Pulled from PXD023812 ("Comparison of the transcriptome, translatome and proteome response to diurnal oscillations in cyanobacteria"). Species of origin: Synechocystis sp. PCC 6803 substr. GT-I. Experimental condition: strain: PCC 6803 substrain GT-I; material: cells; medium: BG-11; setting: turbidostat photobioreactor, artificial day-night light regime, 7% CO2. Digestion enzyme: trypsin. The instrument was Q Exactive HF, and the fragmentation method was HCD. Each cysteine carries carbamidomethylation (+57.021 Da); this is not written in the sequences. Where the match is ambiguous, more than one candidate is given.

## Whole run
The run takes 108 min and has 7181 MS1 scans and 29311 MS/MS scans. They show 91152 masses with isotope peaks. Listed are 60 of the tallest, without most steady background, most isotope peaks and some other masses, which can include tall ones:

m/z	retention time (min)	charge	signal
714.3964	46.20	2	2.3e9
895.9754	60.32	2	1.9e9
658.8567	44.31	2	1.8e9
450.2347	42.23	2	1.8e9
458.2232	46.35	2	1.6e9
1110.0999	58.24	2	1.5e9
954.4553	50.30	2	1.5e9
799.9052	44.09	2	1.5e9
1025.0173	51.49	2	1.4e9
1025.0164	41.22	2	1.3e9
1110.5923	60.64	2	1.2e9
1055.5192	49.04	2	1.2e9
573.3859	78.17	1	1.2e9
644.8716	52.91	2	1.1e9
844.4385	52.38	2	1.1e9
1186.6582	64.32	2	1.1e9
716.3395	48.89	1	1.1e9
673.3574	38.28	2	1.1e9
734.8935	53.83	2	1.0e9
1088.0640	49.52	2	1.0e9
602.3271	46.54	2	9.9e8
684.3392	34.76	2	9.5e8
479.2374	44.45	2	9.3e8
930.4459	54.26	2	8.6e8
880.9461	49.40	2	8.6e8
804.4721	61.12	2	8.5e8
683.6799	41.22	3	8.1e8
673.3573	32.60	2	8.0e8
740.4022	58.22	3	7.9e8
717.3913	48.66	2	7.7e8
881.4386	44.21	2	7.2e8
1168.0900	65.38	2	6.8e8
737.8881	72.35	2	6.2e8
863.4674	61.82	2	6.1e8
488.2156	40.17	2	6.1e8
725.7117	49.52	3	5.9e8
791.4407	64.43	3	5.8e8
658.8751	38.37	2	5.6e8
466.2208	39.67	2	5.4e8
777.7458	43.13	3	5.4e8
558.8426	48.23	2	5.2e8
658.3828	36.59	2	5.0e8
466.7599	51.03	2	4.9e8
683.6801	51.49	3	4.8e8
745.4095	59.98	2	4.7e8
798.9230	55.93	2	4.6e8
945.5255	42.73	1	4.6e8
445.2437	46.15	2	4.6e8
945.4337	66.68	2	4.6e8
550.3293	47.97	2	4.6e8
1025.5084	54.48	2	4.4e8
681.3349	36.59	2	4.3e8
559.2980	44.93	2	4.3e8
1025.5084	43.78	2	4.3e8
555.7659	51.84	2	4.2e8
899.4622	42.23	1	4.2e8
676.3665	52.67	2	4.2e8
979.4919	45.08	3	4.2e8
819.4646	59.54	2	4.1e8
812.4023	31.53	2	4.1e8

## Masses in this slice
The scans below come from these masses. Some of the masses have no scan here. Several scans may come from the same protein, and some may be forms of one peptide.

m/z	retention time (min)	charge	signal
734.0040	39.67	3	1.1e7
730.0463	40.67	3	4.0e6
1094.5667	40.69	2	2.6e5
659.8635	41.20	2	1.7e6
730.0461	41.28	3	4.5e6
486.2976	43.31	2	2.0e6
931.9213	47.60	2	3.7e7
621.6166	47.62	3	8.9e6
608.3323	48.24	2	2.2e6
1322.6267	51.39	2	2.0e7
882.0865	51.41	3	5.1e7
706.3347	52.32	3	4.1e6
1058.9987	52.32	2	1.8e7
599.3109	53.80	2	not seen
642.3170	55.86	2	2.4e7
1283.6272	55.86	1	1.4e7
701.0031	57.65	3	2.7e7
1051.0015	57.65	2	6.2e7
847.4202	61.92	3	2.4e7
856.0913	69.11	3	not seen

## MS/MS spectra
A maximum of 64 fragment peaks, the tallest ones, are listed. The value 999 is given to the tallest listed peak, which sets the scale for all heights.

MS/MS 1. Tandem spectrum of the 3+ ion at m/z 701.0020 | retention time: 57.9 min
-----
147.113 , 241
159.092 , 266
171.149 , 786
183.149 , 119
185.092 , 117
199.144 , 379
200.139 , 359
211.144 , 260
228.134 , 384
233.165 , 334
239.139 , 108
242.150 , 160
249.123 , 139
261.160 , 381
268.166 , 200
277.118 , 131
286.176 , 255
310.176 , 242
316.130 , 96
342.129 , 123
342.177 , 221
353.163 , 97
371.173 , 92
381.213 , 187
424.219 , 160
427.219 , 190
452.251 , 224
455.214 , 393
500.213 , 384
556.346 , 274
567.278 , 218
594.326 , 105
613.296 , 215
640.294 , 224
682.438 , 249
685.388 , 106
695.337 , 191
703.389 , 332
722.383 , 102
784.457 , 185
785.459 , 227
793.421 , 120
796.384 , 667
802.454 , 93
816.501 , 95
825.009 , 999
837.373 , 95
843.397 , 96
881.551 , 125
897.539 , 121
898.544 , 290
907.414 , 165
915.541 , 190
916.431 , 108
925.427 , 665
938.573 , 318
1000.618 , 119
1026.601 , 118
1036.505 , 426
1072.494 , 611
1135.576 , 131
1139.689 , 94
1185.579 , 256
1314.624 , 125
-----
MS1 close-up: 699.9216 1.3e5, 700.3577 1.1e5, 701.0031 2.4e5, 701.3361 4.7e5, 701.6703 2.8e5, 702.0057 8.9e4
Leading candidate: VVSMPSWELFETQDAAYK [99%]
From: Transketolase (tktA, P73282)
Ion assignments: y1 147.11; immonium W 159.09; a2 171.15; b2 199.14; b3-18 268.17; b3 286.18; y2 310.18; SMP internal 316.13; PSW-18 internal 353.16; PSW internal 371.17; y3 381.21; y4 452.25; PSWE internal 500.21; y5 567.28; PSWEL internal 613.30; y6 695.34; y7 796.38; y8-18 907.41; b8 916.43; y8 925.43; y9 1072.49; y10 1185.58; y11 1314.62

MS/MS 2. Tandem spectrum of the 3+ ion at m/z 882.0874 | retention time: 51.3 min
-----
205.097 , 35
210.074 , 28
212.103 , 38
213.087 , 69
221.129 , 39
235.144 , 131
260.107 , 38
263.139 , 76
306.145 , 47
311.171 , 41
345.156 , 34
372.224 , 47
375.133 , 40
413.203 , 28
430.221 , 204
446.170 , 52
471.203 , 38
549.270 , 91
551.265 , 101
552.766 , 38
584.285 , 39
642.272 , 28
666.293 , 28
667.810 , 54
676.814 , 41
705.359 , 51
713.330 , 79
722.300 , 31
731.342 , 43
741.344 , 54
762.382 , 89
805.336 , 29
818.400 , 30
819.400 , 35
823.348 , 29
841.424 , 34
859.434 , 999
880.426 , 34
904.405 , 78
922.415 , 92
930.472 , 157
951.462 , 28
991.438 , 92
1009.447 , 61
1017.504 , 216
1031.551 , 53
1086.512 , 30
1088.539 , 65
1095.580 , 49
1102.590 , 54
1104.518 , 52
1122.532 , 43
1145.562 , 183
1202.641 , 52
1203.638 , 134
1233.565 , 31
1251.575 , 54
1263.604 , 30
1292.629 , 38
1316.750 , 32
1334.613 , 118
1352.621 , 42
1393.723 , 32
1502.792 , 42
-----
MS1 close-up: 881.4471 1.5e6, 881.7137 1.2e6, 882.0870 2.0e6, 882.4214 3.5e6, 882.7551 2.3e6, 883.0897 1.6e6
Leading candidate: YVGTEGDTVSIETFGASAPGGVCLEK [99%]
From: Transketolase (tktA, P73282)
Ion assignments: FG internal 205.10; PGG internal 212.10; a2 235.14; b2 263.14; TFG internal 306.15; PGGV internal 311.17; y8(2+) 430.22; PGGVC internal 471.20; y4 549.27; PGGVCL internal 584.29; y6 705.36; b7 722.30; y7 762.38; b8-18 805.34; y16(2+) 818.40; b8 823.35; y8-18 841.42; y8 859.43; b9-18 904.41; b9 922.42; y9 930.47; b10-18 991.44; b10 1009.45; y10 1017.50; y11 1088.54; b11-18 1104.52; b11 1122.53; y12 1145.56; b12-18 1233.57; b12 1251.58; y13 1292.63; b13-18 1334.61; b13 1352.62
Likely co-fragmented peptide: MQDAITAVINSADVQGK, 2+, precursor 880.95. Ions: b2 260.11; b3 375.13; b4 446.17; b7 731.34; y12 1202.64

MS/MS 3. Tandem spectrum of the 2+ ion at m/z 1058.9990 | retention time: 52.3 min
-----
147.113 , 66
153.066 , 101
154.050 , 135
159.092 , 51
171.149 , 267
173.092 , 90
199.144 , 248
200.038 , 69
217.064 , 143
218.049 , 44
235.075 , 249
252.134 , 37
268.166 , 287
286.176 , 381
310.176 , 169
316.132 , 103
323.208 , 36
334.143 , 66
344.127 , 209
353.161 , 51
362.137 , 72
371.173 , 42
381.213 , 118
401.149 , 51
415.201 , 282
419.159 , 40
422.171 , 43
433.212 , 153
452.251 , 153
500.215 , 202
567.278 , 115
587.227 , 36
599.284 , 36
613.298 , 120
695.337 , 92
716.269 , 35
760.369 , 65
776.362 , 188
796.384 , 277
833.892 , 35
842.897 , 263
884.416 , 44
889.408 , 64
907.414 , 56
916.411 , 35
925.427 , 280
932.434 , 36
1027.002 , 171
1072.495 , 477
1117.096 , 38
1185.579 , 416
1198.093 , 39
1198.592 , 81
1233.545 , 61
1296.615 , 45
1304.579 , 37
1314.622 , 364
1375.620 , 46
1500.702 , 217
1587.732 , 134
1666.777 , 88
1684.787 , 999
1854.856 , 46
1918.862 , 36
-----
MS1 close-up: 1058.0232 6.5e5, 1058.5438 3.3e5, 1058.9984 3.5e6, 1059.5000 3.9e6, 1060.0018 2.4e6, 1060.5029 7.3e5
Against scan 1, the neutral mass is about 16.00 Da heavier. The peaks in common include scan 1's y4, y5, y6, y7, y8, y9, y10 and y11.
Leading candidate: VVSM(ox)PSWELFETQDAAYK [99%]
From: Transketolase (tktA, P73282)
Ion assignments: y1 147.11; immonium W 159.09; a2 171.15; b2 199.14; SM(ox)-18 internal 217.06; SM(ox) internal 235.08; b3-18 268.17; b3 286.18; y2 310.18; WE internal 316.13; VSM(ox) internal 334.14; PSW-18 internal 353.16; PSW internal 371.17; y3 381.21; b4-18 415.20; SM(ox)PS internal 419.16; b4 433.21; y4 452.25; PSWE internal 500.22; y5 567.28; b6-18 599.28; PSWEL internal 613.30; y6 695.34; PSWELF internal 760.37; y7 796.38; y14-18(2+) 833.89; y14(2+) 842.90; y15-64(2+) 884.42; y8-18 907.41; y15(2+) 916.41; y8 925.43; p-64(2+) 1027.00; y9 1072.50; y10 1185.58; y11-18 1296.62; y11 1314.62; y12 1500.70; y13 1587.73; y14-18 1666.78; y14 1684.79; y16-64 1854.86; y16 1918.86

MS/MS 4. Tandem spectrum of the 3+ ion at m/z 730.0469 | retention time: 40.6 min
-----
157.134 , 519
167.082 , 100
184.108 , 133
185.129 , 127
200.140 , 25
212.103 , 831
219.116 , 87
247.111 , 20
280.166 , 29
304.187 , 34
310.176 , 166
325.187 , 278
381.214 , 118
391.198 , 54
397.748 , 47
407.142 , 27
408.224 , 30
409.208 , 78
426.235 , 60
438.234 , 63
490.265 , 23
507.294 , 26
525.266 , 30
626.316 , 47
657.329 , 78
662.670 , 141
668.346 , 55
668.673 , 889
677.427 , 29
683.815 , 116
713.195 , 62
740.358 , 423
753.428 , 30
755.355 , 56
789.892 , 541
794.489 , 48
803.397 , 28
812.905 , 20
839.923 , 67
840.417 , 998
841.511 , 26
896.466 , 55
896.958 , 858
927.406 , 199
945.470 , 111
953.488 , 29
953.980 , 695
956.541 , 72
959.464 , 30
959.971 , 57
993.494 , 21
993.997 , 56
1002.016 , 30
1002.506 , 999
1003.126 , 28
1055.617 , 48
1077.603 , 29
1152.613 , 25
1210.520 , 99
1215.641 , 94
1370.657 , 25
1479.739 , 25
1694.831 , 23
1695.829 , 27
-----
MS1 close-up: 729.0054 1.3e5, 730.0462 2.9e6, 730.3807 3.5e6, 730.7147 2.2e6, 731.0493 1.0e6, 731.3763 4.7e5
Leading candidate: AIPNLTVIRPADGN(deam)ETSGAYK [98%]
From: Transketolase (tktA, P73282)
Ion assignments: a2 157.13; PN-28 internal 184.11; b2 185.13; PN internal 212.10; y2 310.18; IPN internal 325.19; y3 381.21; PNLT internal 426.24; y4 438.23; y5 525.27; y6 626.32; y19(3+) 668.67; y13(2+) 683.82; y14(2+) 740.36; y7 755.36; y15(2+) 789.89; y16(2+) 840.42; y17(2+) 896.96; y9 927.41; y18-17(2+) 945.47; y18(2+) 953.98; y19-18(2+) 993.49; y19-17(2+) 994.00; y19(2+) 1002.51; y12 1210.52

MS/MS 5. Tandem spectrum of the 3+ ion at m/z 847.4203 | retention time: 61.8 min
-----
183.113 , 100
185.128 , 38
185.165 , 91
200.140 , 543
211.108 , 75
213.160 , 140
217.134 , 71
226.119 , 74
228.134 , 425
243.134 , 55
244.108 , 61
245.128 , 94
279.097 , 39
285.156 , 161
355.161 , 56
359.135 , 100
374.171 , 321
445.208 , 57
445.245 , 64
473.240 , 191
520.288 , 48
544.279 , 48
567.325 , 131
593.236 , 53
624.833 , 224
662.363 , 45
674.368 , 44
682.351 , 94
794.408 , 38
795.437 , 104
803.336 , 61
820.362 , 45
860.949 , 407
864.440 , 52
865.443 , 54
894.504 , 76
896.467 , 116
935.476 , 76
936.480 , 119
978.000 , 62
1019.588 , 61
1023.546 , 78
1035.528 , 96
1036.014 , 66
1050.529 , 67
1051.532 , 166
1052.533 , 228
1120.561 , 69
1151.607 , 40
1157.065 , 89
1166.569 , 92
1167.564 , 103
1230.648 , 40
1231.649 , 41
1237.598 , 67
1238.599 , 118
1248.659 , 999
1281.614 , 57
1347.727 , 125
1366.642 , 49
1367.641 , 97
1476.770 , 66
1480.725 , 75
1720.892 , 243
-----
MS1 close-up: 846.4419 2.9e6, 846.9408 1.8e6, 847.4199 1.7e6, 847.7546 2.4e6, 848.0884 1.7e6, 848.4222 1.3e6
Leading candidate: NLGWDYAPFEVPQEVLDYTRK [99%]
From: Transketolase (tktA, P73282)
Ion assignments: VL-28 internal 185.17; a2 200.14; b2-17 211.11; VL internal 213.16; PF-28 internal 217.13; PQ internal 226.12; b2 228.13; GW internal 244.11; PF internal 245.13; DY internal 279.10; b3 285.16; PQE internal 355.16; GWD internal 359.14; PFE internal 374.17; APFE internal 445.21; PFEV internal 473.24; y4 567.33; y10(2+) 624.83; y11(2+) 674.37; y5 682.35; y6 795.44; b7-17 803.34; b7 820.36; y14(2+) 860.95; y7 894.50; y15(2+) 896.47; y16(2+) 978.00; y8 1023.55; y9 1151.61; y19(2+) 1157.07; y10-18 1230.65; y10-18 M+1 1231.65; y10 1248.66; y11 1347.73; y12 1476.77; y14 1720.89

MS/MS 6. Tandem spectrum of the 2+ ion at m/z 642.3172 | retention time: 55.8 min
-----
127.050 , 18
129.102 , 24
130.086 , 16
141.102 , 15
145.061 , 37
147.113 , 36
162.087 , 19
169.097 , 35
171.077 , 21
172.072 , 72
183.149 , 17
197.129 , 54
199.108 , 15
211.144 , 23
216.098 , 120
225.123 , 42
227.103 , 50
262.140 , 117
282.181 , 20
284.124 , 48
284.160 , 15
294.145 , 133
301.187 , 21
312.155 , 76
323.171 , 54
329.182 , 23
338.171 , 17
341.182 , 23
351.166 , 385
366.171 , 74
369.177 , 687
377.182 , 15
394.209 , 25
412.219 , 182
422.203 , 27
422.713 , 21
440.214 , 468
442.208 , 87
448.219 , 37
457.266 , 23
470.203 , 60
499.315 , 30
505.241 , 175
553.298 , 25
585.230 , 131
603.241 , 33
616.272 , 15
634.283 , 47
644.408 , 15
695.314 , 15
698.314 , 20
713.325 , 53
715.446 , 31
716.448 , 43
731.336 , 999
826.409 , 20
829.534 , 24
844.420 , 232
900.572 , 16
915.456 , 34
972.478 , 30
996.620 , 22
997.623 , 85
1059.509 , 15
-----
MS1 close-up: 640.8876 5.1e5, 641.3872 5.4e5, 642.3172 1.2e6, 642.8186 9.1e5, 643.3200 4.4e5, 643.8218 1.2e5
Leading candidate: (pyro)-QLSGALPEGWDK [99%]
From: Transketolase (tktA, P73282)
Ion assignments: SG-18 internal 127.05; y1-18 129.10; y1-17 130.09; SG internal 145.06; y1 147.11; LP-28 internal 183.15; a2 197.13; PE-28 internal 199.11; LP internal 211.14; SGA internal 216.10; b2 225.12; PE internal 227.10; y2 262.14; ALP internal 282.18; PEG internal 284.12; a3 284.16; b3-18 294.15; b3 312.16; LSGA internal 329.18; a4 341.18; b4-18 351.17; y6(2+) 366.17; b4 369.18; a5 412.22; b5-18 422.20; y7(2+) 422.71; b5 440.21; y3 448.22; PEGW internal 470.20; y4 505.24; b6 553.30; PEGWD internal 585.23; y5-18 616.27; y5 634.28; y6-18 713.33; y6 731.34; y7-18 826.41; y7 844.42; y8 915.46; y9 972.48; y10 1059.51

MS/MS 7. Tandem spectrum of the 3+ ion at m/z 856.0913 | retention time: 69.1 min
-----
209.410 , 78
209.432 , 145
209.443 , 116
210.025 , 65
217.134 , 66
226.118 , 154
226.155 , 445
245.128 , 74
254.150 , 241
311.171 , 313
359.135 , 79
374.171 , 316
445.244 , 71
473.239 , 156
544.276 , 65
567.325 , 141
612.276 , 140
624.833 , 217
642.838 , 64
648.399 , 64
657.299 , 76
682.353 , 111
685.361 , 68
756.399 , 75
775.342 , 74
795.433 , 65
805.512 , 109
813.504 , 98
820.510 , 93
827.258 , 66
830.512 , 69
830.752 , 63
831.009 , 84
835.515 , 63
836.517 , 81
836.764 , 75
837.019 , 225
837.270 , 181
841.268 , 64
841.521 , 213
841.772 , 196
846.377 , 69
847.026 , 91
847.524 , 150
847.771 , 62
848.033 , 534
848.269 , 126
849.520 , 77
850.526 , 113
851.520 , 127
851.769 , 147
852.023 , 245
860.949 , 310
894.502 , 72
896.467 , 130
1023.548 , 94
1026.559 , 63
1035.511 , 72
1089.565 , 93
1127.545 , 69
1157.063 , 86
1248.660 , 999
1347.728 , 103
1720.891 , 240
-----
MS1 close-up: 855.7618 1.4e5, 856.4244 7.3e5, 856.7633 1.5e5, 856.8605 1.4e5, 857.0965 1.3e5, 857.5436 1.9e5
Relative to scan 5, the neutral mass is about 26.01 Da heavier. Recurring here: scan 5's y8, y10, y10(2+), y11, y14, y14(2+), y15(2+) and y19(2+). Shifted by that mass: that scan's b2 to 254.15, b3 to 311.17, b7 to 846.38.
Leading candidate: (+26)-NLGWDYAPFEVPQEVLDYTRK [85%]; alternatively none of these [15%]
From: Transketolase (tktA, P73282)
Ion assignments: PF-28 internal 217.13; PQ internal 226.12; a2 226.16; PF internal 245.13; b2 254.15; b3 311.17; GWD internal 359.14; PFE internal 374.17; PFEV internal 473.24; y4 567.33; b5 612.28; y10(2+) 624.83; y5 682.35; b6 775.34; y6 795.43; b7 846.38; y14(2+) 860.95; y7 894.50; y15(2+) 896.47; y8 1023.55; y17(2+) 1035.51; y19(2+) 1157.06; y10 1248.66; y11 1347.73; y14 1720.89

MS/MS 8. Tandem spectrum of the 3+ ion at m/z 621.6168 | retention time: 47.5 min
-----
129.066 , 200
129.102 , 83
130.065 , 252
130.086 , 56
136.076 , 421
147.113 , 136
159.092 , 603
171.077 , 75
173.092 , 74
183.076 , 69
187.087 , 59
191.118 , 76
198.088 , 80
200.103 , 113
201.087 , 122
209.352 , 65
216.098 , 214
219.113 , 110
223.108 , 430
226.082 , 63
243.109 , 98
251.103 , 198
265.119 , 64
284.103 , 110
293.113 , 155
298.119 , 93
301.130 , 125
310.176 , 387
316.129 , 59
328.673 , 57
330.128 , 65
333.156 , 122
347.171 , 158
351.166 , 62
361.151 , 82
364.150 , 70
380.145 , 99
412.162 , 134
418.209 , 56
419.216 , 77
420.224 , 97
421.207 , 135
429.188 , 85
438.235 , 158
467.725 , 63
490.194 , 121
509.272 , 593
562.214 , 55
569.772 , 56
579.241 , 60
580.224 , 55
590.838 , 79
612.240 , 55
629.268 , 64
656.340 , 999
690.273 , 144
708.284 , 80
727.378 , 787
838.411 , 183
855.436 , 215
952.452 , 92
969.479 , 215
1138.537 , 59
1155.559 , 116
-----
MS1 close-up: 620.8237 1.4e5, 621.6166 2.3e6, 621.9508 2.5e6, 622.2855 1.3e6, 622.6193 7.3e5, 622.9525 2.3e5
Leading candidate: GASYEAEWNQAFAQYK [99%]
From: Transketolase (tktA, P73282)
Ion assignments: b2 129.07; y1-18 129.10; y1-17 130.09; immonium Y 136.08; y1 147.11; immonium W 159.09; EA-28 internal 173.09; EA-18 internal 183.08; AF-28 internal 191.12; b3-18 198.09; QA internal 200.10; EA internal 201.09; b3 216.10; AF internal 219.11; SY-28 internal 223.11; NQ internal 243.11; SY internal 251.10; YE-28 internal 265.12; YE internal 293.11; EW-18 internal 298.12; WN internal 301.13; y2 310.18; EW internal 316.13; y5(2+) 328.67; EAE internal 330.13; QAF internal 347.17; b4-18 361.15; YEA internal 364.15; SYE internal 380.15; QAFA internal 418.21; y3-18 420.22; y3-17 421.21; WNQ internal 429.19; y3 438.24; b5-18 490.19; y4 509.27; y9-17(2+) 569.77; b6 579.24; y5 656.34; b7-18 690.27; b7 708.28; y6 727.38; y7-17 838.41; y7 855.44; y8-17 952.45; y8 969.48; y9-17 1138.54; y9 1155.56

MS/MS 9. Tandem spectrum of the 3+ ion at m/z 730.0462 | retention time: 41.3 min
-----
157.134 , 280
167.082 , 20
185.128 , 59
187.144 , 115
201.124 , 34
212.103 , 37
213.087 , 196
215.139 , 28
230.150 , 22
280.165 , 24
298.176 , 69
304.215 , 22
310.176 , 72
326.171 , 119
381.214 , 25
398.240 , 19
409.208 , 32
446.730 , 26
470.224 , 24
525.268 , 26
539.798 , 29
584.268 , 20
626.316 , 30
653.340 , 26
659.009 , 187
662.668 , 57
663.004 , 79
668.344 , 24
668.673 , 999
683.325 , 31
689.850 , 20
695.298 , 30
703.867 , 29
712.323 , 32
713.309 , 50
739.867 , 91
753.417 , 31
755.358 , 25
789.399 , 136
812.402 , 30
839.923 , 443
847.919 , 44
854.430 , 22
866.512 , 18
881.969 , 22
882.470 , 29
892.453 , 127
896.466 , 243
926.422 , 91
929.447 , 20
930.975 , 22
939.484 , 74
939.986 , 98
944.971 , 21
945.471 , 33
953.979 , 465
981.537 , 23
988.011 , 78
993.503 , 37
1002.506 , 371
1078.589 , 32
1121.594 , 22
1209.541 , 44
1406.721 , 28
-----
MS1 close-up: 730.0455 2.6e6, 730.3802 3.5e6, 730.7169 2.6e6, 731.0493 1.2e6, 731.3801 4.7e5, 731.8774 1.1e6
The same precursor as scan 4. A modification may sit on another residue here, which would move the fragments between the two sites. The peaks in common include scan 4's y2, y3, y5, y6, y7, y18(2+), y19(2+) and y19(3+).
Leading candidate: AIPN(deam)LTVIRPADGNETSGAYK [99%]
From: Transketolase (tktA, P73282)
Ion assignments: a2 157.13; b2 185.13; LT-28 internal 187.14; TV internal 201.12; PN(deam) internal 213.09; LT internal 215.14; y2 310.18; IPN(deam) internal 326.17; y3 381.21; y5 525.27; y6 626.32; y19(3+) 668.67; y13(2+) 683.33; y14(2+) 739.87; y7 755.36; y15(2+) 789.40; y16(2+) 839.92; y17(2+) 896.47; y9 926.42; b19-18(2+) 930.98; b19(2+) 939.99; y18-18(2+) 944.97; y18-17(2+) 945.47; y18(2+) 953.98; y19-18(2+) 993.50; y19(2+) 1002.51; y12 1209.54

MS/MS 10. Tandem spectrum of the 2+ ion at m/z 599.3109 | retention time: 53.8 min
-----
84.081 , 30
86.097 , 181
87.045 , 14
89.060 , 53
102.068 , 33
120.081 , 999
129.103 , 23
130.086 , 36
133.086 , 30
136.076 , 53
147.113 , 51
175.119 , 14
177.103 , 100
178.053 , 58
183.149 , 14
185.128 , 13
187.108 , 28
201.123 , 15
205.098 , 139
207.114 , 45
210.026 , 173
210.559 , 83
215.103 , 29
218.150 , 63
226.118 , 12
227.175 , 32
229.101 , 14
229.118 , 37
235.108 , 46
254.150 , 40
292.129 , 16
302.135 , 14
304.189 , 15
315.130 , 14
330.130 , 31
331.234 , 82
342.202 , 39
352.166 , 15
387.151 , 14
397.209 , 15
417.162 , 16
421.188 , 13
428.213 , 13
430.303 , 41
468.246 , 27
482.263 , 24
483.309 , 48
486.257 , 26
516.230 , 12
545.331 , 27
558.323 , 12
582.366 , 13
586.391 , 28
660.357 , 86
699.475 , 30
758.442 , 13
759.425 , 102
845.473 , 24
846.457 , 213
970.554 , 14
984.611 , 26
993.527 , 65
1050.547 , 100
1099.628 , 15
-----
Leading candidate: FGFSVDN(deam)VLAK [99%]
From: Transketolase (tktA, P73282)
Ion assignments: immonium K-17 84.08; immonium L/I 86.10; immonium F 120.08; y1-18 129.10; y1-17 130.09; y1 147.11; a2 177.10; LA internal 185.13; SV internal 187.11; y2-17 201.12; b2 205.10; FS-28 internal 207.11; VD internal 215.10; y2 218.15; FS internal 235.11; GFS internal 292.13; SVD internal 302.14; VDN(deam) internal 330.13; y3 331.23; b3 352.17; SVDN(deam) internal 417.16; b4-18 421.19; y4 430.30; y5 545.33; y6 660.36; y7 759.43; y8 846.46; y9 993.53; y10 1050.55

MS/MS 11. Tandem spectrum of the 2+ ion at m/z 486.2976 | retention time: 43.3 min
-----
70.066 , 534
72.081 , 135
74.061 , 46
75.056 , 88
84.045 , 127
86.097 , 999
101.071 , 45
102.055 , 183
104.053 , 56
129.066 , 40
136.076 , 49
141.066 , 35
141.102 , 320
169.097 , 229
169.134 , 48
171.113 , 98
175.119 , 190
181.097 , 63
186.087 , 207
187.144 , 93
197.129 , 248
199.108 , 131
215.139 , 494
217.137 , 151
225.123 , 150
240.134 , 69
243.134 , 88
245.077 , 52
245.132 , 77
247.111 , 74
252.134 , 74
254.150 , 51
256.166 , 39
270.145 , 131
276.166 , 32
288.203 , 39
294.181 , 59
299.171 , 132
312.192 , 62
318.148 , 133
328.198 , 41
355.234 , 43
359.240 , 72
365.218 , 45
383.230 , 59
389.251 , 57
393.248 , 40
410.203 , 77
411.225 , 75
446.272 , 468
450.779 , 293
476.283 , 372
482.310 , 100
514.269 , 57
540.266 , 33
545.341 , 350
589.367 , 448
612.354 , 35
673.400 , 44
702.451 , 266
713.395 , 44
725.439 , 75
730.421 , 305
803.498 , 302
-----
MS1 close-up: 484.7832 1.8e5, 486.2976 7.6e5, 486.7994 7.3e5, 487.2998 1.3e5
Leading candidate: APTLLSLTR [99%]
From: Transketolase (tktA, P73282)
Ion assignments: immonium P 70.07; immonium T 74.06; immonium L/I 86.10; a2 141.10; b2 169.10; PT-28 internal 171.11; y1 175.12; PT-18 internal 181.10; TL-28 internal 187.14; TL-18 internal 197.13; PT internal 199.11; TL internal 215.14; b3-18 252.13; b3 270.15; y2 276.17; PTL-18 internal 294.18; PTL internal 312.19; a4 355.23; b4-18 365.22; b4 383.23; y3 389.25; y7-18(2+) 393.25; y8(2+) 450.78; y4 476.28; y5 589.37; y6 702.45; y7 803.50

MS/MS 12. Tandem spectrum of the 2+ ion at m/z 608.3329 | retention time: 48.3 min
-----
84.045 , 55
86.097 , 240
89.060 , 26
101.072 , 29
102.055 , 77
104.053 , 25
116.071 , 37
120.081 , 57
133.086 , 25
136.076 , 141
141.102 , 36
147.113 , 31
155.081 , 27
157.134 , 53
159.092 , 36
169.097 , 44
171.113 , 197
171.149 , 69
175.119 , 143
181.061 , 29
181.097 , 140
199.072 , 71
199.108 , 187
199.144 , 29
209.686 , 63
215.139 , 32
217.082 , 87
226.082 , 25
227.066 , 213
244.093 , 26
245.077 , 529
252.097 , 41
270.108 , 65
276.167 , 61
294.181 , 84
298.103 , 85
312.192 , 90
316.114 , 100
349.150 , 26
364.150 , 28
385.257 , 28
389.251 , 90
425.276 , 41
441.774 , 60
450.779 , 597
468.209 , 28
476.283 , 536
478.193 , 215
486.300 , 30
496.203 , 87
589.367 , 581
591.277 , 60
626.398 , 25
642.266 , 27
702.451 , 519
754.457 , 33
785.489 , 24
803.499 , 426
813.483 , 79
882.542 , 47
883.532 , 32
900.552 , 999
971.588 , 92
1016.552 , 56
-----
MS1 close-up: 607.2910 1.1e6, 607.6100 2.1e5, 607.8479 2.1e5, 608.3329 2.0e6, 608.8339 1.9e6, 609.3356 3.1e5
Against scan 11, the neutral mass is about 244.07 Da heavier. Shared peaks include scan 11's y1, y2, y3, y4, y5, y6, y7 and y8(2+).
Leading candidate: EN(deam)APTLLSLTR [98%]
From: Transketolase (tktA, P73282)
Ion assignments: immonium E-18 84.05; immonium L/I 86.10; a1 102.06; AP-28 internal 141.10; AP internal 169.10; PT-28 internal 171.11; y1 175.12; PT-18 internal 181.10; PT internal 199.11; TL internal 215.14; a2 217.08; b2-18 227.07; b2 245.08; y2 276.17; PTL-18 internal 294.18; b3-18 298.10; PTL internal 312.19; b3 316.11; y3 389.25; PTLL internal 425.28; y8-18(2+) 441.77; y8(2+) 450.78; y4 476.28; y9(2+) 486.30; b5-18 496.20; y5 589.37; y6 702.45; y7-18 785.49; y7 803.50; y8-18 882.54; y8-17 883.53; y8 900.55; y9 971.59

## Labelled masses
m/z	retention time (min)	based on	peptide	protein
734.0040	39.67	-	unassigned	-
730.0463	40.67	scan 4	AIPNLTVIRPADGN(deam)ETSGAYK	tktA
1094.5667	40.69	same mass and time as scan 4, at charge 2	AIPNLTVIRPADGN(deam)ETSGAYK	tktA
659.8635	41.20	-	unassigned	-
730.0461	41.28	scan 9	AIPN(deam)LTVIRPADGNETSGAYK	tktA
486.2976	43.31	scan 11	APTLLSLTR	tktA
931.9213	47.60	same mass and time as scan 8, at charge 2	GASYEAEWNQAFAQYK	tktA
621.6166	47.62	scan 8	GASYEAEWNQAFAQYK	tktA
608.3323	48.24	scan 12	EN(deam)APTLLSLTR	tktA
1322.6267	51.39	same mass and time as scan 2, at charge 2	YVGTEGDTVSIETFGASAPGGVCLEK	tktA
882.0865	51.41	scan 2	YVGTEGDTVSIETFGASAPGGVCLEK	tktA
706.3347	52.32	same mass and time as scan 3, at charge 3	VVSM(ox)PSWELFETQDAAYK	tktA
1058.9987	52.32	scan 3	VVSM(ox)PSWELFETQDAAYK	tktA
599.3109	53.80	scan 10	FGFSVDN(deam)VLAK	tktA
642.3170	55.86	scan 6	(pyro)-QLSGALPEGWDK	tktA
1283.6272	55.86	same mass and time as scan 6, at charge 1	(pyro)-QLSGALPEGWDK	tktA
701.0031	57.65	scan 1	VVSMPSWELFETQDAAYK	tktA
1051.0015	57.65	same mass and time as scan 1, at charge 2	VVSMPSWELFETQDAAYK	tktA
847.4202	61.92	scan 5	NLGWDYAPFEVPQEVLDYTRK	tktA
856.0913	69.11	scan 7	(+26)-NLGWDYAPFEVPQEVLDYTRK	tktA

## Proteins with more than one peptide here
- Scans 1, 2, 3, 4, 5, 6, 7, 8, 9, 10, 11 and 12: 9 peptides of Transketolase (tktA, P73282). These scans cover residues 283-303, 308-323, 336-347, 490-510, 518-528, 586-603 and 628-664 of its 670 residues.